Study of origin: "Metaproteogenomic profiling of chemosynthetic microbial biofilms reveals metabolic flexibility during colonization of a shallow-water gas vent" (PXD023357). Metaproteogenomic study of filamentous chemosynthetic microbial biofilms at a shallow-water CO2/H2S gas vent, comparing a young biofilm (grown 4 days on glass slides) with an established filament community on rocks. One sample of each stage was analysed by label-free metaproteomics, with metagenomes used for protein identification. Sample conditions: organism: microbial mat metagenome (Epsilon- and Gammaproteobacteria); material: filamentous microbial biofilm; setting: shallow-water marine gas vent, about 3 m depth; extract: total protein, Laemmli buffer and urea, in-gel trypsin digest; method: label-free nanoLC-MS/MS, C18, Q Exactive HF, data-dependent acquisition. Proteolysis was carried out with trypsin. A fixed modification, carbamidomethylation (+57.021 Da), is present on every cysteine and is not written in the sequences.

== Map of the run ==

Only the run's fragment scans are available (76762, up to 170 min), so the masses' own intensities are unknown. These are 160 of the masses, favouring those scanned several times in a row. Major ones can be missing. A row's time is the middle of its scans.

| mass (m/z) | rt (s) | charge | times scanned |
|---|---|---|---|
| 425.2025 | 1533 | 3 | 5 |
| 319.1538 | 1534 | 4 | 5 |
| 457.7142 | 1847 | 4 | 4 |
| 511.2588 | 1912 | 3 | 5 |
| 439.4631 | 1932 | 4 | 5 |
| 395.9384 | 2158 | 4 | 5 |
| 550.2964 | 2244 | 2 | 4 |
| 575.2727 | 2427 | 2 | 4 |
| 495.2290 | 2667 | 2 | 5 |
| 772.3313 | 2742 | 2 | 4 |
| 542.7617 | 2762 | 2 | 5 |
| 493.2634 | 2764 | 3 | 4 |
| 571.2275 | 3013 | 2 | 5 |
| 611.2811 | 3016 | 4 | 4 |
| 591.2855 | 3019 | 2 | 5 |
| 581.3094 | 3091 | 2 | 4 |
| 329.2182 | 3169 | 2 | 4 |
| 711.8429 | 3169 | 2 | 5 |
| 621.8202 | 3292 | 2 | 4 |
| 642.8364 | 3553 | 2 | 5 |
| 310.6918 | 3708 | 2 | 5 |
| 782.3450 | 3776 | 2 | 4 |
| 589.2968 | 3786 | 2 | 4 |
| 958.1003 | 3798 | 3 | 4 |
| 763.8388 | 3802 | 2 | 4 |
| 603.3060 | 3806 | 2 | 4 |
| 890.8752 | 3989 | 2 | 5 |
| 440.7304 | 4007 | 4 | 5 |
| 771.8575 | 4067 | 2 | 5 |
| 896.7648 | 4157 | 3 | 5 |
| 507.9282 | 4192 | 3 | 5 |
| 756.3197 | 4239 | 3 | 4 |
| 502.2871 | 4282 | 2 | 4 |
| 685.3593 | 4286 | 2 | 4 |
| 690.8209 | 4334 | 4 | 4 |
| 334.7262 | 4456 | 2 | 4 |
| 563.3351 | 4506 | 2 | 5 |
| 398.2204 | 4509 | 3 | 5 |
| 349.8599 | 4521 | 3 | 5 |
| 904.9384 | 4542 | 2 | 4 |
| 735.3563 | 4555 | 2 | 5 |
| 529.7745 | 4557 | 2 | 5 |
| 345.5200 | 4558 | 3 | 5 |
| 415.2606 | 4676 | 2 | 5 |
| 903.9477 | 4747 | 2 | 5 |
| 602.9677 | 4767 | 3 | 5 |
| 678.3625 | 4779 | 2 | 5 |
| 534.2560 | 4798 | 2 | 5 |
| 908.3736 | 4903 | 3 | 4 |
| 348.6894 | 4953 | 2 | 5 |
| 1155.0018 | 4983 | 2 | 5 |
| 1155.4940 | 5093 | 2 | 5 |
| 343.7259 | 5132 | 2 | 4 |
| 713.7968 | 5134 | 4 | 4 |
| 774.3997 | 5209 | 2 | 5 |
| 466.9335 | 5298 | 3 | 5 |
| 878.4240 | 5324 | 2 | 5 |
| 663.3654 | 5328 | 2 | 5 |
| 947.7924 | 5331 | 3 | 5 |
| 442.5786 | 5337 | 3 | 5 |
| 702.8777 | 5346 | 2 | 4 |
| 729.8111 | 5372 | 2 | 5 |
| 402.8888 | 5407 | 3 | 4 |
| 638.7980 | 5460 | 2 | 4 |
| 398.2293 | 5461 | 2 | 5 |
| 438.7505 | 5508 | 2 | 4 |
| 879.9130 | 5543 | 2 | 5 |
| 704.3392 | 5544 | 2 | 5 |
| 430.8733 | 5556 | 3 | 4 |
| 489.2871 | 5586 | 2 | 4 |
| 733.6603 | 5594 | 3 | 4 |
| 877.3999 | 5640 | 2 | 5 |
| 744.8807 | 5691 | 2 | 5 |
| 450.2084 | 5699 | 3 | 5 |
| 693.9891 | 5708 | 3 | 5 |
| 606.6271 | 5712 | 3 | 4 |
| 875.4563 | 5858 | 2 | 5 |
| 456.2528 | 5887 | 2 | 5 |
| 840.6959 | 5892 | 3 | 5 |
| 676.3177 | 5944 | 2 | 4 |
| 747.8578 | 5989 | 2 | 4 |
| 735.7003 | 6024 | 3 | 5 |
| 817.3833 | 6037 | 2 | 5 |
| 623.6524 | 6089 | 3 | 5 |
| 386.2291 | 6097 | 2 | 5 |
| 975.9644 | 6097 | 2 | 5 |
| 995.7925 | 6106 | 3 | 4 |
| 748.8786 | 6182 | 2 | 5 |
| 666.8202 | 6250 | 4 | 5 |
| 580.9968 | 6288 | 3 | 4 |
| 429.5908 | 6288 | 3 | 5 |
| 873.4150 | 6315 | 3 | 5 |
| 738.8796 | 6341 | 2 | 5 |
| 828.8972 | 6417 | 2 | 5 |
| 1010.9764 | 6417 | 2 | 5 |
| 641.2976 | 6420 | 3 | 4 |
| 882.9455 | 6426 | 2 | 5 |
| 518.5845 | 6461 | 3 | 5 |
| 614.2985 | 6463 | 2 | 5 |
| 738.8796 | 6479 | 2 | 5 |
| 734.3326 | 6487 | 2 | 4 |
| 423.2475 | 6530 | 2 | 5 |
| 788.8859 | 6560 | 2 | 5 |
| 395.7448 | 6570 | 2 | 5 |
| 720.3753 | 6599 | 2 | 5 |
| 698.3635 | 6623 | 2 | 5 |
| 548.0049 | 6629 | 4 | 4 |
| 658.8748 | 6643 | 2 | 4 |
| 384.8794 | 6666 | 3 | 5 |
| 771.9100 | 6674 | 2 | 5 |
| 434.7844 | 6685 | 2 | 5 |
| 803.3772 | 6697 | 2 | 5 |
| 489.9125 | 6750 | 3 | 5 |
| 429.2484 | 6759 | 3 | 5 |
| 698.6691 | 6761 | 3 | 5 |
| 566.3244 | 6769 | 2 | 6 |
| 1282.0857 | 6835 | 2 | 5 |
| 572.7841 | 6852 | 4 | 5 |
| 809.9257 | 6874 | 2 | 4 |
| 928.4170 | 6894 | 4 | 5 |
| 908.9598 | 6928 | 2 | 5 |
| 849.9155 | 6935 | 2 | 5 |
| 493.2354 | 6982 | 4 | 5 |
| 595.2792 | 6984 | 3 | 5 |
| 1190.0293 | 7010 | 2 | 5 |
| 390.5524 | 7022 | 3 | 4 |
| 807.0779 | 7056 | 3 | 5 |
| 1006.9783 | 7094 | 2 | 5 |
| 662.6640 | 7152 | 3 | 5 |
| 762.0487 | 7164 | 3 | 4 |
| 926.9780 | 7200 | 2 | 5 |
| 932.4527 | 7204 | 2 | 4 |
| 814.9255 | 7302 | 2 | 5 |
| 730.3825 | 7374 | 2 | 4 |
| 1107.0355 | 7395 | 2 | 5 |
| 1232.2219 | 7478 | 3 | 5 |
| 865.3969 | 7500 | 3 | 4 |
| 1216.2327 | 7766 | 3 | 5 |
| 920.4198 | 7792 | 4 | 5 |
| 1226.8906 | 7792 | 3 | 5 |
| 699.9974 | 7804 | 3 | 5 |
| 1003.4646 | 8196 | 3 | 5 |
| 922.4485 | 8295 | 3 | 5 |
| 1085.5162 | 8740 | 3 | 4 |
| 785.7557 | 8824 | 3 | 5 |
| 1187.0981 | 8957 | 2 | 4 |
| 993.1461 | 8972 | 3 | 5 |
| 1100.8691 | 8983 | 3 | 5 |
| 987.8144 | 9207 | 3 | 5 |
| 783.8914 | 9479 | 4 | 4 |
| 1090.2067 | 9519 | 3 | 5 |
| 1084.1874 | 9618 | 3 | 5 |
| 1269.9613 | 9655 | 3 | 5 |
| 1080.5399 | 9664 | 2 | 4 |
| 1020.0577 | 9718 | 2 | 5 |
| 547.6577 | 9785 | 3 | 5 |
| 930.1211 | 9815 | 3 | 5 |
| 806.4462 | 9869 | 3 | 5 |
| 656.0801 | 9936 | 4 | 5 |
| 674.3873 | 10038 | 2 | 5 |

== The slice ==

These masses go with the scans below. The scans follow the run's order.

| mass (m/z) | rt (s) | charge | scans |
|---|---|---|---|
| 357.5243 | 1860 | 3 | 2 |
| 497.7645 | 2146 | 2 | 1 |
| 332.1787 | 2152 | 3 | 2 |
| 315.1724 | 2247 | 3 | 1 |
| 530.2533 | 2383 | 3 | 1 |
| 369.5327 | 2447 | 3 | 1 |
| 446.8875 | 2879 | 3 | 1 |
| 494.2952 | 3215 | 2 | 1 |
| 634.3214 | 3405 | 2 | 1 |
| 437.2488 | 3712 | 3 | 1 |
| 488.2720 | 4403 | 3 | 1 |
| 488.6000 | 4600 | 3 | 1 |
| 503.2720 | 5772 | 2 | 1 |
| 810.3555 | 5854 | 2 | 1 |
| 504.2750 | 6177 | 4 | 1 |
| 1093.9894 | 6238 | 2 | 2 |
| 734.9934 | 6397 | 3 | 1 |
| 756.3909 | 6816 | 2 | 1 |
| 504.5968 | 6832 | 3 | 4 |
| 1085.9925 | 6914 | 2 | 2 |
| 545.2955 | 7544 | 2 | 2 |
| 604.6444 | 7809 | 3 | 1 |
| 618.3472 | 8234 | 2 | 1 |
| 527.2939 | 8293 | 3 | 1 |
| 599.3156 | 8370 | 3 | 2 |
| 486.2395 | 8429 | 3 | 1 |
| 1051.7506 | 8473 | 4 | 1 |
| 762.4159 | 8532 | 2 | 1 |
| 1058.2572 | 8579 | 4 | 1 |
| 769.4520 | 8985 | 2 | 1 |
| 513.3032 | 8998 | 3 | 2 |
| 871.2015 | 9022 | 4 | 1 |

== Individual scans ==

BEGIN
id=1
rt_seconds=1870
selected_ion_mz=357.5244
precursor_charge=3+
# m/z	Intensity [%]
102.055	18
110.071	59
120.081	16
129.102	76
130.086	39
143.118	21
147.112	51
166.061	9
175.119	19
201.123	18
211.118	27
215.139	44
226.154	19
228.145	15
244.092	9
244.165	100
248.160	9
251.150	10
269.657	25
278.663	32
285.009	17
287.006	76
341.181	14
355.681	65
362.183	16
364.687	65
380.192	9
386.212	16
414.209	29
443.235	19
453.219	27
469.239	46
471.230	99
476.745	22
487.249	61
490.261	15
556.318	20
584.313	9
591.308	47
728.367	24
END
What it could be:
  ARGEGLENPK: firm
Marked peaks: imm(E) (102.055), y1-18 (129.102), y1-17 (130.086), y1 (147.112), b2-17 (211.118), y2-18 (226.154), b2 (228.145), internal GEG (244.092), y2 (244.165), y3-17 (341.181), a4 (386.212), b4 (414.209), a5 (443.235), b5-18 (453.219), y4-18 (469.239), b5 (471.230), y4 (487.249), a6 (556.318), b6 (584.313)

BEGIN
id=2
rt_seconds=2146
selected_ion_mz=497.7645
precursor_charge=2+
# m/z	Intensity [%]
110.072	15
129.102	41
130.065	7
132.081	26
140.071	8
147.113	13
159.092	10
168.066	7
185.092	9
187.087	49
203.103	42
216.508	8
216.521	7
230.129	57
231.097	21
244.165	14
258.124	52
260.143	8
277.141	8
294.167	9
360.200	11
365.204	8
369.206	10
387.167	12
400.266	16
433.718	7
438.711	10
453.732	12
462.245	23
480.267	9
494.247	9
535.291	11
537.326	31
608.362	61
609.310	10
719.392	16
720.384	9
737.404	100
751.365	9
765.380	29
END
What it could be:
  AWEAHRPK: firm
Marked peaks: imm(H) (110.072), y1-18 (129.102), y1 (147.113), imm(W) (159.092), a2 (230.129), y2 (244.165), b2 (258.124), internal HR (294.167), y6-18^2+ (360.200), internal AHR (365.204), y6^2+ (369.206), b3 (387.167), y3 (400.266), y7-17^2+ (453.732), y7^2+ (462.245), internal EAHR (494.247), y4 (537.326), y5 (608.362), y6-18 (719.392), y6-17 (720.384), y6 (737.404), b6 (751.365)

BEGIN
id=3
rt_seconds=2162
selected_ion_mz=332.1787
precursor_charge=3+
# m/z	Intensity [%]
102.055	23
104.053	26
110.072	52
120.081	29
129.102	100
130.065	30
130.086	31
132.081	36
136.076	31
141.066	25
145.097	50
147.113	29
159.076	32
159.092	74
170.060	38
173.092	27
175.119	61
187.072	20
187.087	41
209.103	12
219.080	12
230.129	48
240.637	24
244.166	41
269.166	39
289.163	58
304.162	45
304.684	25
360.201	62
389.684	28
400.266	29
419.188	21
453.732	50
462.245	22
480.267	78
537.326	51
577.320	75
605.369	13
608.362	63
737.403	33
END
Same neutral mass as scan 2, in a different charge state and at about the same time. Recurring here: that scan's y1, y2, y3, y4, y5, y6 and y7^2+.
What it could be:
  AWEAHRPK: firm
Marked peaks: imm(E) (102.055), imm(H) (110.072), y1-18 (129.102), y1-17 (130.086), y1 (147.113), imm(W) (159.092), internal AH (209.103), a2 (230.129), y2 (244.166), y4^2+ (269.166), y5^2+ (304.684), y6-18^2+ (360.201), y3 (400.266), y7-17^2+ (453.732), y7^2+ (462.245), y4 (537.326), y5 (608.362), y6 (737.403)

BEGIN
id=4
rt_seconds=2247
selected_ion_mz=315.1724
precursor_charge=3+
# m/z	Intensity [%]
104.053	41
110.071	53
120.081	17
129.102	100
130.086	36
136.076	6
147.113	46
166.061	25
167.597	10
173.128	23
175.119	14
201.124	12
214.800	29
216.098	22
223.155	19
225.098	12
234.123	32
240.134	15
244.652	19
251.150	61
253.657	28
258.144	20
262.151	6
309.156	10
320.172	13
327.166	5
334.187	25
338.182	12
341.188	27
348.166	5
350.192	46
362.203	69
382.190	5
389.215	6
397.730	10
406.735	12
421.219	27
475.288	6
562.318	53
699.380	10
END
What it could be:
  MLHSISQK: firm
Marked peaks: imm(M) (104.053), imm(H) (110.071), y1-18 (129.102), y1-17 (130.086), y1 (147.113), internal SI-28 (173.128), internal SI (201.124), internal SQ (216.098), internal LH-28 (223.155), internal HS (225.098), internal LH (251.150), y2-17 (258.144), internal LHS-18 (320.172), internal LHS (338.182), y6-18^2+ (341.188), y6^2+ (350.192), y3 (362.203), b3 (382.190), y7-18^2+ (397.730), y7^2+ (406.735), y4 (475.288), y5 (562.318), y6 (699.380)

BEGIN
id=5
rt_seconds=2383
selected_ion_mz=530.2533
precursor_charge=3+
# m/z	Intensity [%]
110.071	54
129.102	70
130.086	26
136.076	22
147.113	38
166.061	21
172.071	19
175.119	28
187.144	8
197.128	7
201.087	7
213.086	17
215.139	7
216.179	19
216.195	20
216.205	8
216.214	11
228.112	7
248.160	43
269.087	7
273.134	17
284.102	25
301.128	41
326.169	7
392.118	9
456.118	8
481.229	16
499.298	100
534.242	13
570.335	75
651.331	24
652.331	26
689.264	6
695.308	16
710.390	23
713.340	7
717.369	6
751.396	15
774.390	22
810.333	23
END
What it could be: unknown

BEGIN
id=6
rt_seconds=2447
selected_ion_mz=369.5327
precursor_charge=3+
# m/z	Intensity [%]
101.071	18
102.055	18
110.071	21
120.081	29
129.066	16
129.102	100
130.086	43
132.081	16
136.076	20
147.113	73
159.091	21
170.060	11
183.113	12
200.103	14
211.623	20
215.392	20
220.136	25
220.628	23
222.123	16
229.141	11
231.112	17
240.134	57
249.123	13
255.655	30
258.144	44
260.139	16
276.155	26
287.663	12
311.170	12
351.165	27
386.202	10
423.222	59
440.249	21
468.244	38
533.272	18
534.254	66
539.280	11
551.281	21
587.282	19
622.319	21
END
What it could be:
  QKEVAQFEK: firm
Marked peaks: a1 (101.071), imm(E) (102.055), b2-18^2+ (120.081), y1-18 (129.102), y1-17 (130.086), y1 (147.113), internal AQ (200.103), b2-17 (240.134), y2-18 (258.144), y2 (276.155), b3 (386.202), y3 (423.222), b4-17 (468.244), y4-18 (533.272), y4-17 (534.254), b5-17 (539.280), y4 (551.281), y5 (622.319)

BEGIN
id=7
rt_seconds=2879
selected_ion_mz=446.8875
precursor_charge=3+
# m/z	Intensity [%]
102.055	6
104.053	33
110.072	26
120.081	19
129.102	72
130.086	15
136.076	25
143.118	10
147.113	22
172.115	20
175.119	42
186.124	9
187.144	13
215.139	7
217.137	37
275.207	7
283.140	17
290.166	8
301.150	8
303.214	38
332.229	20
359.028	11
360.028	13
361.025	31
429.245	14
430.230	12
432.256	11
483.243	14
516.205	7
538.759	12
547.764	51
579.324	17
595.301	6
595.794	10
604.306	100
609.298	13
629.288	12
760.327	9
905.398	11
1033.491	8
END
What it could be:
  MLERDDFEKR: firm
Marked peaks: imm(E) (102.055), imm(M) (104.053), imm(F) (120.081), y1 (175.119), a2 (217.137), y4^2+ (290.166), y2 (303.214), y3 (432.256), y7^2+ (483.243), internal ERDD (516.205), y8-18^2+ (538.759), y8^2+ (547.764), y4 (579.324), y9-18^2+ (595.301), y9-17^2+ (595.794), y9^2+ (604.306), b6 (760.327)

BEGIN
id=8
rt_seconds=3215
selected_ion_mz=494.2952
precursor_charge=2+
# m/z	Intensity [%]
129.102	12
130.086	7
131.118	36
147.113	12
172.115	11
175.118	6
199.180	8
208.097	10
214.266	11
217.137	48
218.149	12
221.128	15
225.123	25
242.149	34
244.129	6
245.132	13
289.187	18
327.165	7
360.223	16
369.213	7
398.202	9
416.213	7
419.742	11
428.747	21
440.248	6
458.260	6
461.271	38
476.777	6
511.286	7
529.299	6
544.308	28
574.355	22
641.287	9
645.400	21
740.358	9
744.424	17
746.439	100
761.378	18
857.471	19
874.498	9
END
What it could be:
  IQTAITAAAK: firm
Marked peaks: y1-18 (129.102), y1-17 (130.086), y1 (147.113), y2 (218.149), b2-17 (225.123), b2 (242.149), internal TAA (244.129), y3 (289.187), y4 (360.223), y9-18^2+ (428.747), y5 (461.271), y6 (574.355), y8 (746.439), y9-17 (857.471), y9 (874.498)

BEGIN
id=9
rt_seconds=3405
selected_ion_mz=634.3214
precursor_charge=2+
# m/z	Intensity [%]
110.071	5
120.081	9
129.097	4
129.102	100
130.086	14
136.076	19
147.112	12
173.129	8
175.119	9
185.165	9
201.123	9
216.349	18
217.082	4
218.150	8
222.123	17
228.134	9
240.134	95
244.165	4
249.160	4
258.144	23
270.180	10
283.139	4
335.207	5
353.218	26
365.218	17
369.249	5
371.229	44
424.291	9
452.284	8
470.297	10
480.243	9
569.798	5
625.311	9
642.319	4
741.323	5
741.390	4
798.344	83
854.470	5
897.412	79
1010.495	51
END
What it could be:
  EKIVGCTDFAK: firm
Marked peaks: imm(F) (120.081), y1-18 (129.102), y1-17 (130.086), y1 (147.112), y2-17 (201.123), internal TD (217.082), y2 (218.150), b2-18 (240.134), b2 (258.144), internal IVG (270.180), b3-18 (353.218), y3 (365.218), b3 (371.229), b4-18 (452.284), b4 (470.297), y4 (480.243), y10^2+ (569.798), p-18^2+ (625.311), y6 (741.323), y7 (798.344), y8 (897.412), y9 (1010.495)

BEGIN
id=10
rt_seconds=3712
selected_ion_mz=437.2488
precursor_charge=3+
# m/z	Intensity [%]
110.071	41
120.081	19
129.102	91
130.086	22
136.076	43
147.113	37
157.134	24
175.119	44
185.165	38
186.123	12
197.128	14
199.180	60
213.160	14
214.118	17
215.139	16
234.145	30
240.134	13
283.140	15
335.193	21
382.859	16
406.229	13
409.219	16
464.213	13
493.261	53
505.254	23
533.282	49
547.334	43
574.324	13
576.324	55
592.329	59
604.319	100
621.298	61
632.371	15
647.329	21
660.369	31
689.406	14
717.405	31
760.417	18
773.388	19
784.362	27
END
What it could be:
  RYVNALVSATSK isolated at M+1: firm
Marked peaks: y1-18 (129.102), y1-17 (130.086), imm(Y) (136.076), y1 (147.113), y2 (234.145), y3 (335.193), y4 (406.229), y5 (493.261), b4 (533.282), y6-18 (574.324), a5 (576.324), y6 (592.329), b5 (604.319), a6 (689.406), b6 (717.405)

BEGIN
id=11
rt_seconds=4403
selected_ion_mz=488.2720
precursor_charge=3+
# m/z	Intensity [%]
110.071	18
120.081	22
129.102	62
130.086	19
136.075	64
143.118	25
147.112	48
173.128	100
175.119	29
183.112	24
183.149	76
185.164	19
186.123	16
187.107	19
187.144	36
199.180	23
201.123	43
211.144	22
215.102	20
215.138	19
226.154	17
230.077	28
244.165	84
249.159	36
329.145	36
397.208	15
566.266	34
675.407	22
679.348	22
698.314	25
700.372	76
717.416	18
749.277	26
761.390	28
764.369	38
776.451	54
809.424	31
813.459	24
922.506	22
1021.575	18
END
What it could be:
  INDVVLSHNNIPK: good
Marked peaks: imm(H) (110.071), y1-18 (129.102), y1-17 (130.086), y1 (147.112), y2-18 (226.154), y2 (244.165), y7 (809.424), y8 (922.506), y9 (1021.575)

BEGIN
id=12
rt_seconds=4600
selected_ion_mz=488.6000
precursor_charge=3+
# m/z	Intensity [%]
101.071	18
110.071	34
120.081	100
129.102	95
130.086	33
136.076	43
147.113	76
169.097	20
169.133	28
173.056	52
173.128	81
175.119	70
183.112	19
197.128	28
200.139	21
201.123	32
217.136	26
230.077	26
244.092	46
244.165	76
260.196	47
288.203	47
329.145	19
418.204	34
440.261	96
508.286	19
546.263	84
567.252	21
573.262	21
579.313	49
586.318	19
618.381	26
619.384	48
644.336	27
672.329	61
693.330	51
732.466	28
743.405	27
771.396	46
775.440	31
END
What it could be:
  INDVVLSHN[+0.9840]NIPK: speculative
  INDVVLSHNN[+0.9840]IPK: speculative
  TVTREKDM[+15.9949]NLLK: speculative
  IN[+0.9840]DVVLSHNNIPK: speculative
Marked peaks (first sequence): imm(H) (110.071), y1-18 (129.102), y1-17 (130.086), y1 (147.113), a2 (200.139), y2 (244.165), y5 (586.318)

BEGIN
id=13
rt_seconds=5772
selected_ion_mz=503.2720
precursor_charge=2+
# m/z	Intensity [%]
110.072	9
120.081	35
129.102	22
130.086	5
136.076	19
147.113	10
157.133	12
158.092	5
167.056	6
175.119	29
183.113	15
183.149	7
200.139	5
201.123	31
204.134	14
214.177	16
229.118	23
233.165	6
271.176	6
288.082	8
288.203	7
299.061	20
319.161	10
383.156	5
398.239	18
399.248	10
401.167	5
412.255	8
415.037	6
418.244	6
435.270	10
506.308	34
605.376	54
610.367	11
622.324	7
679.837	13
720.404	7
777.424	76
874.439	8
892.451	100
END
What it could be:
  IDGDVAFIR: firm
Marked peaks: imm(F) (120.081), y1-17 (158.092), y1 (175.119), a2 (201.123), b2 (229.118), y2-17 (271.176), internal DGD (288.082), y2 (288.203), b4-18 (383.156), b4 (401.167), y3-17 (418.244), y3 (435.270), y4 (506.308), y5 (605.376), y6 (720.404), y7 (777.424), y8-18 (874.439), y8 (892.451)

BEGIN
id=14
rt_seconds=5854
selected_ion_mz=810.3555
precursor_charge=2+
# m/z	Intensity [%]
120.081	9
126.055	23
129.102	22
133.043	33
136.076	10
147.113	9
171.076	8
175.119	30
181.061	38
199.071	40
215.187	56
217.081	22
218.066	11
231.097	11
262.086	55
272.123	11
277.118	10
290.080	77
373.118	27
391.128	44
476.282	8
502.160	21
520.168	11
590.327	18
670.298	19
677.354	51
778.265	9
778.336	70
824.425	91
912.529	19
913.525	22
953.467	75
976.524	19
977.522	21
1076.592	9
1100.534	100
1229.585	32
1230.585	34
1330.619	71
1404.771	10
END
What it could be:
  CETEFEFSNTVTR: firm
Marked peaks: imm(F) (120.081), a1 (133.043), y1 (175.119), internal ET (231.097), a2 (262.086), internal EF (277.118), b2 (290.080), b3-18 (373.118), b3 (391.128), y4 (476.282), b4-18 (502.160), b4 (520.168), y5 (590.327), y6 (677.354), b6-18 (778.265), y7 (824.425), y8 (953.467), y9 (1100.534), y10 (1229.585), y10 isotope (1230.585), y11 (1330.619)

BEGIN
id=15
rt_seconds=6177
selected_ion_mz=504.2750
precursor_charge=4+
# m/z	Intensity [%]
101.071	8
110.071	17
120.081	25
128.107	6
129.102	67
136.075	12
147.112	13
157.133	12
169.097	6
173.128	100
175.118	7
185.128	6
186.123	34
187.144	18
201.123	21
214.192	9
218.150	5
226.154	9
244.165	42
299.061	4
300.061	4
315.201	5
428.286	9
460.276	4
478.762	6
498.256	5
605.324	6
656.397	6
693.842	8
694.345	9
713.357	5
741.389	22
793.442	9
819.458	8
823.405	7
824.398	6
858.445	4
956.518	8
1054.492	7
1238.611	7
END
What it could be:
  TVFGKPNTNVHYIDLAPK: firm
Marked peaks: imm(H) (110.071), imm(F) (120.081), y1-18 (129.102), imm(Y) (136.075), y1 (147.112), internal LA-28 (157.133), internal AP (169.097), a2 (173.128), internal LA (185.128), internal GK (186.123), b2 (201.123), y2-18 (226.154), y2 (244.165), y3 (315.201), y4 (428.286), y8^2+ (478.762), y16^3+ (605.324), y6 (656.397), y13^2+ (741.389), y7 (819.458), y8 (956.518)

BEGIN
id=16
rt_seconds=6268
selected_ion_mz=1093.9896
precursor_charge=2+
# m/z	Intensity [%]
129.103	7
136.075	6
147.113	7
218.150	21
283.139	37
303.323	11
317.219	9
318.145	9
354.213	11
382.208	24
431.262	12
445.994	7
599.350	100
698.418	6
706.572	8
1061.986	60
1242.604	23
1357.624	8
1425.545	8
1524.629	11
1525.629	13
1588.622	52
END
What it could be:
  ATYAM[+15.9949]EFDHYDEVPANVAK: good
Marked peaks: y1-18 (129.103), imm(Y) (136.075), y1 (147.113), y2 (218.150), internal PAN (283.139), y3 (317.219), b3-18 (318.145), internal VPAN (382.208), y4 (431.262), y6 (599.350), y7 (698.418), p-64^2+ (1061.986), y11 (1242.604), y12 (1357.624), b13-64 (1524.629), b13-64 isotope (1525.629), b13 (1588.622)

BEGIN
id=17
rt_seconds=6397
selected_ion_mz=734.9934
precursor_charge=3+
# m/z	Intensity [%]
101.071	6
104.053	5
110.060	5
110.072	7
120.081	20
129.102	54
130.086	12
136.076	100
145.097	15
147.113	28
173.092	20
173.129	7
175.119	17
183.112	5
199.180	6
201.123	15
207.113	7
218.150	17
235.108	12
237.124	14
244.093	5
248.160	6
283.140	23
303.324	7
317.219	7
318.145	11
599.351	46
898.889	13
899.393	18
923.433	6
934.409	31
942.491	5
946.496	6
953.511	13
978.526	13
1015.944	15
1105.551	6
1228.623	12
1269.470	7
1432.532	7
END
Against scan 16, this peptide measures about 15.99 Da heavier. Recurring here: scan 16's y1, y2, y3 and y6.
What it could be:
  ATYAM[+31.9898]EFDHYDEVPANVAK: good
Marked peaks: imm(M) (104.053), imm(H) (110.072), imm(F) (120.081), y1-18 (129.102), y1-17 (130.086), imm(Y) (136.076), a2 (145.097), y1 (147.113), b2 (173.092), y2-17 (201.123), internal YA-28 (207.113), y2 (218.150), internal YA (235.108), internal PAN (283.140), y3 (317.219), b3-18 (318.145), y6 (599.351), y15^2+ (898.889), y15^2+ isotope (899.393), y16^2+ (934.409), y9 (942.491), y17^2+ (1015.944), y10 (1105.551)

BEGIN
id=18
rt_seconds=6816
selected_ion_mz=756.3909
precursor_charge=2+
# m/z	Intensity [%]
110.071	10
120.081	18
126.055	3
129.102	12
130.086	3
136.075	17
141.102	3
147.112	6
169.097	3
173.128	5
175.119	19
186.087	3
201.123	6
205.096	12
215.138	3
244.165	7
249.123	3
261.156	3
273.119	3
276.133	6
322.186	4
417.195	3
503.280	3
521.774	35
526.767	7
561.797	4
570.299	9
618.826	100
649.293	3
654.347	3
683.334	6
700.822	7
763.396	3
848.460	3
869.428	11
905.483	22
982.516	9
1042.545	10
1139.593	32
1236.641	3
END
What it could be:
  FGAPPHGGFALGLDR: firm
Marked peaks: imm(H) (110.071), imm(F) (120.081), internal AP-28 (141.102), internal AP (169.097), y1 (175.119), b2 (205.096), y2-17 (273.119), b3 (276.133), y10^2+ (521.774), b11^2+ (526.767), y11^2+ (570.299), y12^2+ (618.826), y13^2+ (654.347), y8 (848.460), y9 (905.483), y10 (1042.545), y11 (1139.593), y12 (1236.641)

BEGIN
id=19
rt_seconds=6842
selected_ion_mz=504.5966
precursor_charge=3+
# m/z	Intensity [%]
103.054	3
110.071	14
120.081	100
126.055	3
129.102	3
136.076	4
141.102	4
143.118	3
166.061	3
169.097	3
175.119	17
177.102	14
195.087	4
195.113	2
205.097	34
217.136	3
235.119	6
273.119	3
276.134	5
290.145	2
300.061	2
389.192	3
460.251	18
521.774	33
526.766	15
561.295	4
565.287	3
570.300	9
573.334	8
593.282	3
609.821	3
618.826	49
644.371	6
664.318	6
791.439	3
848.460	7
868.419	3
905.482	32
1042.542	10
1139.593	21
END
The same neutral mass as scan 18, in a different charge state and at about the same time. Recurring here: that scan's y1, y8, y9, y10, y10^2+, y11, y11^2+ and y12^2+.
What it could be:
  FGAPPHGGFALGLDR: firm
Marked peaks: imm(H) (110.071), imm(F) (120.081), internal AP-28 (141.102), internal AP (169.097), y1 (175.119), a2 (177.102), internal HG (195.087), internal PP (195.113), b2 (205.097), internal PH (235.119), y2-17 (273.119), b3 (276.134), y2 (290.145), internal PPHG (389.192), y4 (460.251), y10^2+ (521.774), b11^2+ (526.766), y11-18^2+ (561.295), y11^2+ (570.300), y5 (573.334), internal PPHGGF (593.282), y12-18^2+ (609.821), y12^2+ (618.826), y6 (644.371), b7 (664.318), y7 (791.439), y8 (848.460), y9 (905.482), y10 (1042.542), y11 (1139.593)

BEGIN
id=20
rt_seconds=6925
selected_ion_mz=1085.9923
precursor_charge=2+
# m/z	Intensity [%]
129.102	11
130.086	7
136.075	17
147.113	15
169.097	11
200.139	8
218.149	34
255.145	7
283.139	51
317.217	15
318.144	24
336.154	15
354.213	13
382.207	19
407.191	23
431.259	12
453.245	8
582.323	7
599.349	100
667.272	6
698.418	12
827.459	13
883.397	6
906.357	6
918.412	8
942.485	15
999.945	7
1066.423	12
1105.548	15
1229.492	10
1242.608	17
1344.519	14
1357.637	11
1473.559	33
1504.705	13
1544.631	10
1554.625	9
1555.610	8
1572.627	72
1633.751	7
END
Against scan 16, this peptide measures about 15.99 Da lighter. The peaks in common include scan 16's y1, y2, y3, y4, y6, y7, y11 and y12. Moved by the same mass: scan 16's b13 to 1572.627.
What it could be:
  ATYAMEFDHYDEVPANVAK: firm
Marked peaks: y1-18 (129.102), y1-17 (130.086), imm(Y) (136.075), y1 (147.113), internal PA (169.097), y2-18 (200.139), y2 (218.149), internal PAN (283.139), y3 (317.217), b3-18 (318.144), b3 (336.154), internal VPAN (382.207), b4 (407.191), y4 (431.259), internal PANVA (453.245), y6-17 (582.323), y6 (599.349), b6 (667.272), y7 (698.418), y8 (827.459), y16^2+ (918.412), y9 (942.485), y17^2+ (999.945), b9 (1066.423), y10 (1105.548), b10 (1229.492), y11 (1242.608), b11 (1344.519), y12 (1357.637), b12 (1473.559), y13 (1504.705), a13 (1544.631), b13-18 (1554.625), b13 (1572.627), y14 (1633.751)

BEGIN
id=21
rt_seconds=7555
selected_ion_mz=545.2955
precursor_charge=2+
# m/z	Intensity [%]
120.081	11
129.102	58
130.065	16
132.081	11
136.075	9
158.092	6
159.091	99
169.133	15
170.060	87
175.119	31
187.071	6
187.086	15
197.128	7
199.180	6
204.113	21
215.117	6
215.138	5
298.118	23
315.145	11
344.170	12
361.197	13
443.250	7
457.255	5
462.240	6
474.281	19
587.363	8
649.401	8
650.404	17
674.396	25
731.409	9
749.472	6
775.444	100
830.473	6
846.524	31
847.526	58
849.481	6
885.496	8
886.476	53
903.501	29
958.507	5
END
What it could be:
  WQTSIIWR: firm
Marked peaks: y1-17 (158.092), imm(W) (159.091), y1 (175.119), b2-17 (298.118), b2 (315.145), y2-17 (344.170), y2 (361.197), y7-18^2+ (443.250), y3-17 (457.255), y3 (474.281), y4 (587.363), y5 (674.396), y6 (775.444), y7-18 (885.496), y7-17 (886.476), y7 (903.501)

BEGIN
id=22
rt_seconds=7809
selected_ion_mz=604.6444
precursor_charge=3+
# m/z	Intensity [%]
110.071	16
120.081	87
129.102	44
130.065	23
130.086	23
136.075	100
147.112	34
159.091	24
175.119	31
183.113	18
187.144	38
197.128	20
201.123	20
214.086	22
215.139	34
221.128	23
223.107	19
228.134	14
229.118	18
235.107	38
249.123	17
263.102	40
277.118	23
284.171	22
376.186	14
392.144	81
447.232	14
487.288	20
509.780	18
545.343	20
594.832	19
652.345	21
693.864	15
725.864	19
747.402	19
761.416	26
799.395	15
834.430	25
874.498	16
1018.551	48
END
What it could be:
  ITFM[+15.9949]DGLGSLTDKIER: firm
Marked peaks: imm(F) (120.081), y1 (175.119), a2 (187.144), b2-18 (197.128), b2 (215.139), internal GLG (228.134), y9^2+ (509.780), y4 (545.343), y11^2+ (594.832), y12^2+ (652.345), y13-64^2+ (693.864), y13^2+ (725.864), y6 (761.416), y14^2+ (799.395), y7 (874.498), y9 (1018.551)

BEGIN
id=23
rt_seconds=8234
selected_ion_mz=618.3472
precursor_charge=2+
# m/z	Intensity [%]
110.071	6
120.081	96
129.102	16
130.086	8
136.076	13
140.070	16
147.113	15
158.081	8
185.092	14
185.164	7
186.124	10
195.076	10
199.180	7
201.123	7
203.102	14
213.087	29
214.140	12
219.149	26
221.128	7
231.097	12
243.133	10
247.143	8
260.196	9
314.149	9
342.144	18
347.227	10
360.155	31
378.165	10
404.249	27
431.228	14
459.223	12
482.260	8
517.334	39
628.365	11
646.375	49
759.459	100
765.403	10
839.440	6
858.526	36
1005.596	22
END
What it could be:
  ETFVIE[+14.0157]VGSLK: tentative
Marked peaks: imm(F) (120.081), y1-18 (129.102), y1-17 (130.086), y1 (147.113), internal SL (201.123), a2 (203.102), b2-18 (213.087), internal FV-28 (219.149), b2 (231.097), internal E[+14.0157]V (243.133), internal FV (247.143), y2 (260.196), y3 (347.227), b3-18 (360.155), b3 (378.165), y4 (404.249), b4-18 (459.223), y6-18 (628.365), y6 (646.375), y7 (759.459), y8 (858.526), y9 (1005.596)

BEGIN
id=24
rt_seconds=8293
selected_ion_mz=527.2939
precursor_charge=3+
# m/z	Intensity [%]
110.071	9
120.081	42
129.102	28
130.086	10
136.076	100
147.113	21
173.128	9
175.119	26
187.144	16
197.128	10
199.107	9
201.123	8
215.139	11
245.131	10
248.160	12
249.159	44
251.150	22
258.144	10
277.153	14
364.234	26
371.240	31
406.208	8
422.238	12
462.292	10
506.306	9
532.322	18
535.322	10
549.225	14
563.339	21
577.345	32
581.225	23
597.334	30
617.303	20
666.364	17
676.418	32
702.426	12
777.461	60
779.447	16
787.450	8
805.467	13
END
What it could be:
  NKYPNIAIMLFQK: tentative
  NKYPNLAIMLFQK: tentative
Marked peaks (first sequence): imm(F) (120.081), y1-18 (129.102), y1-17 (130.086), imm(Y) (136.076), y1 (147.113), y2-17 (258.144), b3 (406.208), y3 (422.238), y4 (535.322), b5 (617.303), y5 (666.364), y6 (779.447)

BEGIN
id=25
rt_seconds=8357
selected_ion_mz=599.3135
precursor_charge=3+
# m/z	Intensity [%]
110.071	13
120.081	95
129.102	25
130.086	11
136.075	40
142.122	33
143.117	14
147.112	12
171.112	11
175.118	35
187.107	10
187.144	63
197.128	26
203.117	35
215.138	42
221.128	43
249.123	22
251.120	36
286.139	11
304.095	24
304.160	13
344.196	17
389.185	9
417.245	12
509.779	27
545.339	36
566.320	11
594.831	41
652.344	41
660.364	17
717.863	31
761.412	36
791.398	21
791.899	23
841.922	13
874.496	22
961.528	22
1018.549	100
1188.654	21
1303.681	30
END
Against scan 22, this peptide measures about 15.99 Da lighter. Recurring here: scan 22's y1, y4, y6, y7, y9, y9^2+, y11^2+ and y12^2+. Moved by the same mass, divided by the ion's charge: that scan's y13^2+ to 717.863, y14^2+ to 791.398.
What it could be:
  ITFMDGLGSLTDKIER: firm
Marked peaks: imm(F) (120.081), internal GL-28 (143.117), internal GL (171.112), y1 (175.118), a2 (187.144), b2-18 (197.128), b2 (215.138), internal TF-28 (221.128), internal TF (249.123), internal DGL (286.139), internal MDG (304.095), y2 (304.160), b3-18 (344.196), y3 (417.245), y9^2+ (509.779), y4 (545.339), y10^2+ (566.320), y11^2+ (594.831), y12^2+ (652.344), y5 (660.364), y13^2+ (717.863), y6 (761.412), y14^2+ (791.398), y14^2+ isotope (791.899), y15^2+ (841.922), y7 (874.496), y8 (961.528), y9 (1018.549), y11 (1188.654), y12 (1303.681)

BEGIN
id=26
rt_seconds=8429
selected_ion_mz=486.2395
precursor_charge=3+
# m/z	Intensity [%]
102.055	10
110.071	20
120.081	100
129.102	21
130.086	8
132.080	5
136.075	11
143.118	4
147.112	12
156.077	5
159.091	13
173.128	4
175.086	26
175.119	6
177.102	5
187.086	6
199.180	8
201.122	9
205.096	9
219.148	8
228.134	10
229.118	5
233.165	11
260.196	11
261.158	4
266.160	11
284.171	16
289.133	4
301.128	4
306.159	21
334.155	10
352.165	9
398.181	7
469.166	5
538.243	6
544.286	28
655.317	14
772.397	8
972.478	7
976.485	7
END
What it could be:
  FWFGFVEPYHK: firm
Marked peaks: imm(E) (102.055), imm(H) (110.071), imm(F) (120.081), y1-18 (129.102), y1-17 (130.086), imm(Y) (136.075), y1 (147.112), imm(W) (159.091), internal FG-28 (177.102), internal VE-28 (201.122), internal FG (205.096), internal VE (229.118), y2-18 (266.160), y2 (284.171), internal YH (301.128), a2 (306.159), b2 (334.155), internal FGF (352.165), internal PYH (398.181), b4 (538.243), y4 (544.286), y10^2+ (655.317), y6 (772.397), y8 (976.485)

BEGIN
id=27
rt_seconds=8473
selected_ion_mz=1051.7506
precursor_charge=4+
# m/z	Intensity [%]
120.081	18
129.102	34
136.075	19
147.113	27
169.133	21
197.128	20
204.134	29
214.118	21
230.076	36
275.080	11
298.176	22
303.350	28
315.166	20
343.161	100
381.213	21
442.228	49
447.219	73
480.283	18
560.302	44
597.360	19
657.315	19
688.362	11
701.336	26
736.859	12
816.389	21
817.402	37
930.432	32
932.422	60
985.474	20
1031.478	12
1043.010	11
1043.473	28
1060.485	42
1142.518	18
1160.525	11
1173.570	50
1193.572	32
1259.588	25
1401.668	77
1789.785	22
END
What it could be:
  NDIVCTLGGTEVNVGDTAPVTTVVNCNPMLQDEQIGGEGK isolated at M+2: firm
Marked peaks: y1-18 (129.102), y1 (147.113), internal PV-28 (169.133), internal PV (197.128), y2 (204.134), internal VN (214.118), b2 (230.076), internal NC (275.080), internal PVT (298.176), a3 (315.166), b3 (343.161), b4 (442.228), y5 (447.219), y6 (560.302), internal PVTTVV (597.360), y7 (688.362), y13^2+ (701.336), b7 (816.389), y8 (817.402), b9 (930.432), y9 (932.422), b10 (1031.478), y10 (1060.485), b11-18 (1142.518), b11 (1160.525), y11 (1173.570), y22^2+ (1193.572), b12 (1259.588), y13 (1401.668), y16 (1789.785)

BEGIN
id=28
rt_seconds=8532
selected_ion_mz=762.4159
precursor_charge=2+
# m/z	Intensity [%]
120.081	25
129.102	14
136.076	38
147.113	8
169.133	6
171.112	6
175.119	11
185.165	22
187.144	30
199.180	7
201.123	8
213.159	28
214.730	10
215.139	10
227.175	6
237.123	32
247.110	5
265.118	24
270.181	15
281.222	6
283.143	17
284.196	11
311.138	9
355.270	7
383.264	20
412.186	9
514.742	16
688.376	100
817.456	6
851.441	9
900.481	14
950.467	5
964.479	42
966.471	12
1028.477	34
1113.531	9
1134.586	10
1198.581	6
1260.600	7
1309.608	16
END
What it could be: unassigned

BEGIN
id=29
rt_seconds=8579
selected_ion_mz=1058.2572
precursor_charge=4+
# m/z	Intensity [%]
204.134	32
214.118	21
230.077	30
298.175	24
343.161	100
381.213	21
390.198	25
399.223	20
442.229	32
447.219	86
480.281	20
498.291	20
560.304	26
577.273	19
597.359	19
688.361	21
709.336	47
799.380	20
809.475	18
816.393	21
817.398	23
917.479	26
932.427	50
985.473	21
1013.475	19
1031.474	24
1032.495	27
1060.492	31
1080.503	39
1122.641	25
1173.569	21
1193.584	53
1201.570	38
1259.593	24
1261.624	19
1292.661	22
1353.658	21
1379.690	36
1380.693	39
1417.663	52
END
What it could be: unidentified

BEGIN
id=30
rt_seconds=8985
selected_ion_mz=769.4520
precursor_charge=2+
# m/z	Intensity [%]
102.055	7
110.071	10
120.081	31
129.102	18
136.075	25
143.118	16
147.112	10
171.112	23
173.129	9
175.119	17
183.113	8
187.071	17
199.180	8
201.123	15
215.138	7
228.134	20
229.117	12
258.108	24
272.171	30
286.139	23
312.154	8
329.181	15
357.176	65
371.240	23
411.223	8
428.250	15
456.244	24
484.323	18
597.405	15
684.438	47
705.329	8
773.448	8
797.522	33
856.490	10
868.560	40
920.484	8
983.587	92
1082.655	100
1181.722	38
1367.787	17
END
What it could be:
  VAGEVVDALSIIVPR: firm
Marked peaks: imm(E) (102.055), a2 (143.118), b2 (171.112), internal LS-28 (173.129), y1 (175.119), internal LS-18 (183.113), internal GE (187.071), internal LS (201.123), b3 (228.134), internal EV (229.117), internal AGE (258.108), y2 (272.171), internal GEV (286.139), a4 (329.181), b4 (357.176), y3 (371.240), a5 (428.250), b5 (456.244), y4 (484.323), y5 (597.405), y6 (684.438), y7 (797.522), y8 (868.560), y9 (983.587), y10 (1082.655), y11 (1181.722), y13 (1367.787)

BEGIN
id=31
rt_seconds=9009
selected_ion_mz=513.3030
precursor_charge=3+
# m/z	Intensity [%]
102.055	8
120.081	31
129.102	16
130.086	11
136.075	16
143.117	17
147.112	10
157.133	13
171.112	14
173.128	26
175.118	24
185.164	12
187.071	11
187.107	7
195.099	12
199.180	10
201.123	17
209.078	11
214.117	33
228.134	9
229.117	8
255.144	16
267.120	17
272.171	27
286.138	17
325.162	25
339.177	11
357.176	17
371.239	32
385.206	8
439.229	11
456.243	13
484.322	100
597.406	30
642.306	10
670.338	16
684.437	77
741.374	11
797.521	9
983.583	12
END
Same neutral mass as scan 30, at another charge and at about the same time. Recurring here: scan 30's y1, y2, y3, y4, y5, y6, y7 and y9.
What it could be:
  VAGEVVDALSIIVPR: firm
Marked peaks: imm(E) (102.055), a2 (143.117), b2 (171.112), internal LS-28 (173.128), y1 (175.118), internal GE (187.071), internal LS (201.123), b3 (228.134), internal EV (229.117), y2-17 (255.144), y2 (272.171), internal GEV (286.138), b4 (357.176), y3 (371.239), internal GEVV (385.206), b5 (456.243), y4 (484.322), y5 (597.406), b7 (670.338), y6 (684.437), b8 (741.374), y7 (797.521), y9 (983.583)

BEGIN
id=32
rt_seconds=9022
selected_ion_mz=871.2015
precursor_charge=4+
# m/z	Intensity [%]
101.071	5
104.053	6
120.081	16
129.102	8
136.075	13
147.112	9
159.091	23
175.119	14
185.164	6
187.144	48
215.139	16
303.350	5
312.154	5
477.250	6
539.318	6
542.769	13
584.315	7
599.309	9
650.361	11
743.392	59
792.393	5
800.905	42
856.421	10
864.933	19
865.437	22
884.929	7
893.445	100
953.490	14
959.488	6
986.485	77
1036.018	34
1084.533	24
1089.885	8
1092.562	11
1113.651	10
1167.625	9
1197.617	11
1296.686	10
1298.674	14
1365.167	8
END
What it could be:
  TIPVDKVLDDAMIVWGQN[+0.9840]GEALRPEQGYPIR: good
Marked peaks: imm(Q) (101.071), imm(M) (104.053), imm(Y) (136.075), imm(W) (159.091), y1 (175.119), a2 (187.144), b2 (215.139), internal PVD (312.154), internal PVDKV (539.318), b11^2+ (584.315), y11^2+ (650.361), y13^2+ (743.392), y14-17^2+ (792.393), y14^2+ (800.905), y15-17^2+ (856.421), y15^2+ (864.933), y15^2+ isotope (865.437), y16-17^2+ (884.929), y16^2+ (893.445), y8 (959.488), y17^2+ (986.485), y18^2+ (1036.018), y29^3+ (1089.885), y19^2+ (1092.562), b11 (1167.625), b12 (1298.674), y24^2+ (1365.167)

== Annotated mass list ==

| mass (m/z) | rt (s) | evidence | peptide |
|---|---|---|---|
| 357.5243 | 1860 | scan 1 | ARGEGLENPK |
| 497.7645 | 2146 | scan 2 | AWEAHRPK |
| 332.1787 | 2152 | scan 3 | AWEAHRPK |
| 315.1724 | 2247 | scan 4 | MLHSISQK |
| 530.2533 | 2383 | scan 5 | unknown |
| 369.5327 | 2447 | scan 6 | QKEVAQFEK |
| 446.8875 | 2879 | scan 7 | MLERDDFEKR |
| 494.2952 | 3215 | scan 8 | IQTAITAAAK |
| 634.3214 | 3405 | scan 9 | EKIVGCTDFAK |
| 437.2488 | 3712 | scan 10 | RYVNALVSATSK isolated at M+1 |
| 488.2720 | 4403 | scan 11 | INDVVLSHNNIPK |
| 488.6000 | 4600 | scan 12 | INDVVLSHN[+0.9840]NIPK (only a guess) |
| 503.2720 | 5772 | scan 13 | IDGDVAFIR |
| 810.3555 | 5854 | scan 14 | CETEFEFSNTVTR |
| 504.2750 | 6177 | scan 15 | TVFGKPNTNVHYIDLAPK |
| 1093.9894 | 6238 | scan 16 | ATYAM[+15.9949]EFDHYDEVPANVAK |
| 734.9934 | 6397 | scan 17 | ATYAM[+31.9898]EFDHYDEVPANVAK |
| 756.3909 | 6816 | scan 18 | FGAPPHGGFALGLDR |
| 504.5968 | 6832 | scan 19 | FGAPPHGGFALGLDR |
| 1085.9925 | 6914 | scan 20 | ATYAMEFDHYDEVPANVAK |
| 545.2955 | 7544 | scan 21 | WQTSIIWR |
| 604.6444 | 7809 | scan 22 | ITFM[+15.9949]DGLGSLTDKIER |
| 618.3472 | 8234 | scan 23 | ETFVIE[+14.0157]VGSLK (only a guess) |
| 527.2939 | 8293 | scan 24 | NKYPNIAIMLFQK (I or L uncertain) |
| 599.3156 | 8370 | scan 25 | ITFMDGLGSLTDKIER |
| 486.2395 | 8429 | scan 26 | FWFGFVEPYHK |
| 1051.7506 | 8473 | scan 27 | NDIVCTLGGTEVNVGDTAPVTTVVNCNPMLQDEQIGGEGK isolated at M+2 |
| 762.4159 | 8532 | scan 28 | unknown |
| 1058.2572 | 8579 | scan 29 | unknown |
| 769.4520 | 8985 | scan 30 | VAGEVVDALSIIVPR |
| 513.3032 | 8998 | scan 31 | VAGEVVDALSIIVPR |
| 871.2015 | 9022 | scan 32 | TIPVDKVLDDAMIVWGQN[+0.9840]GEALRPEQGYPIR |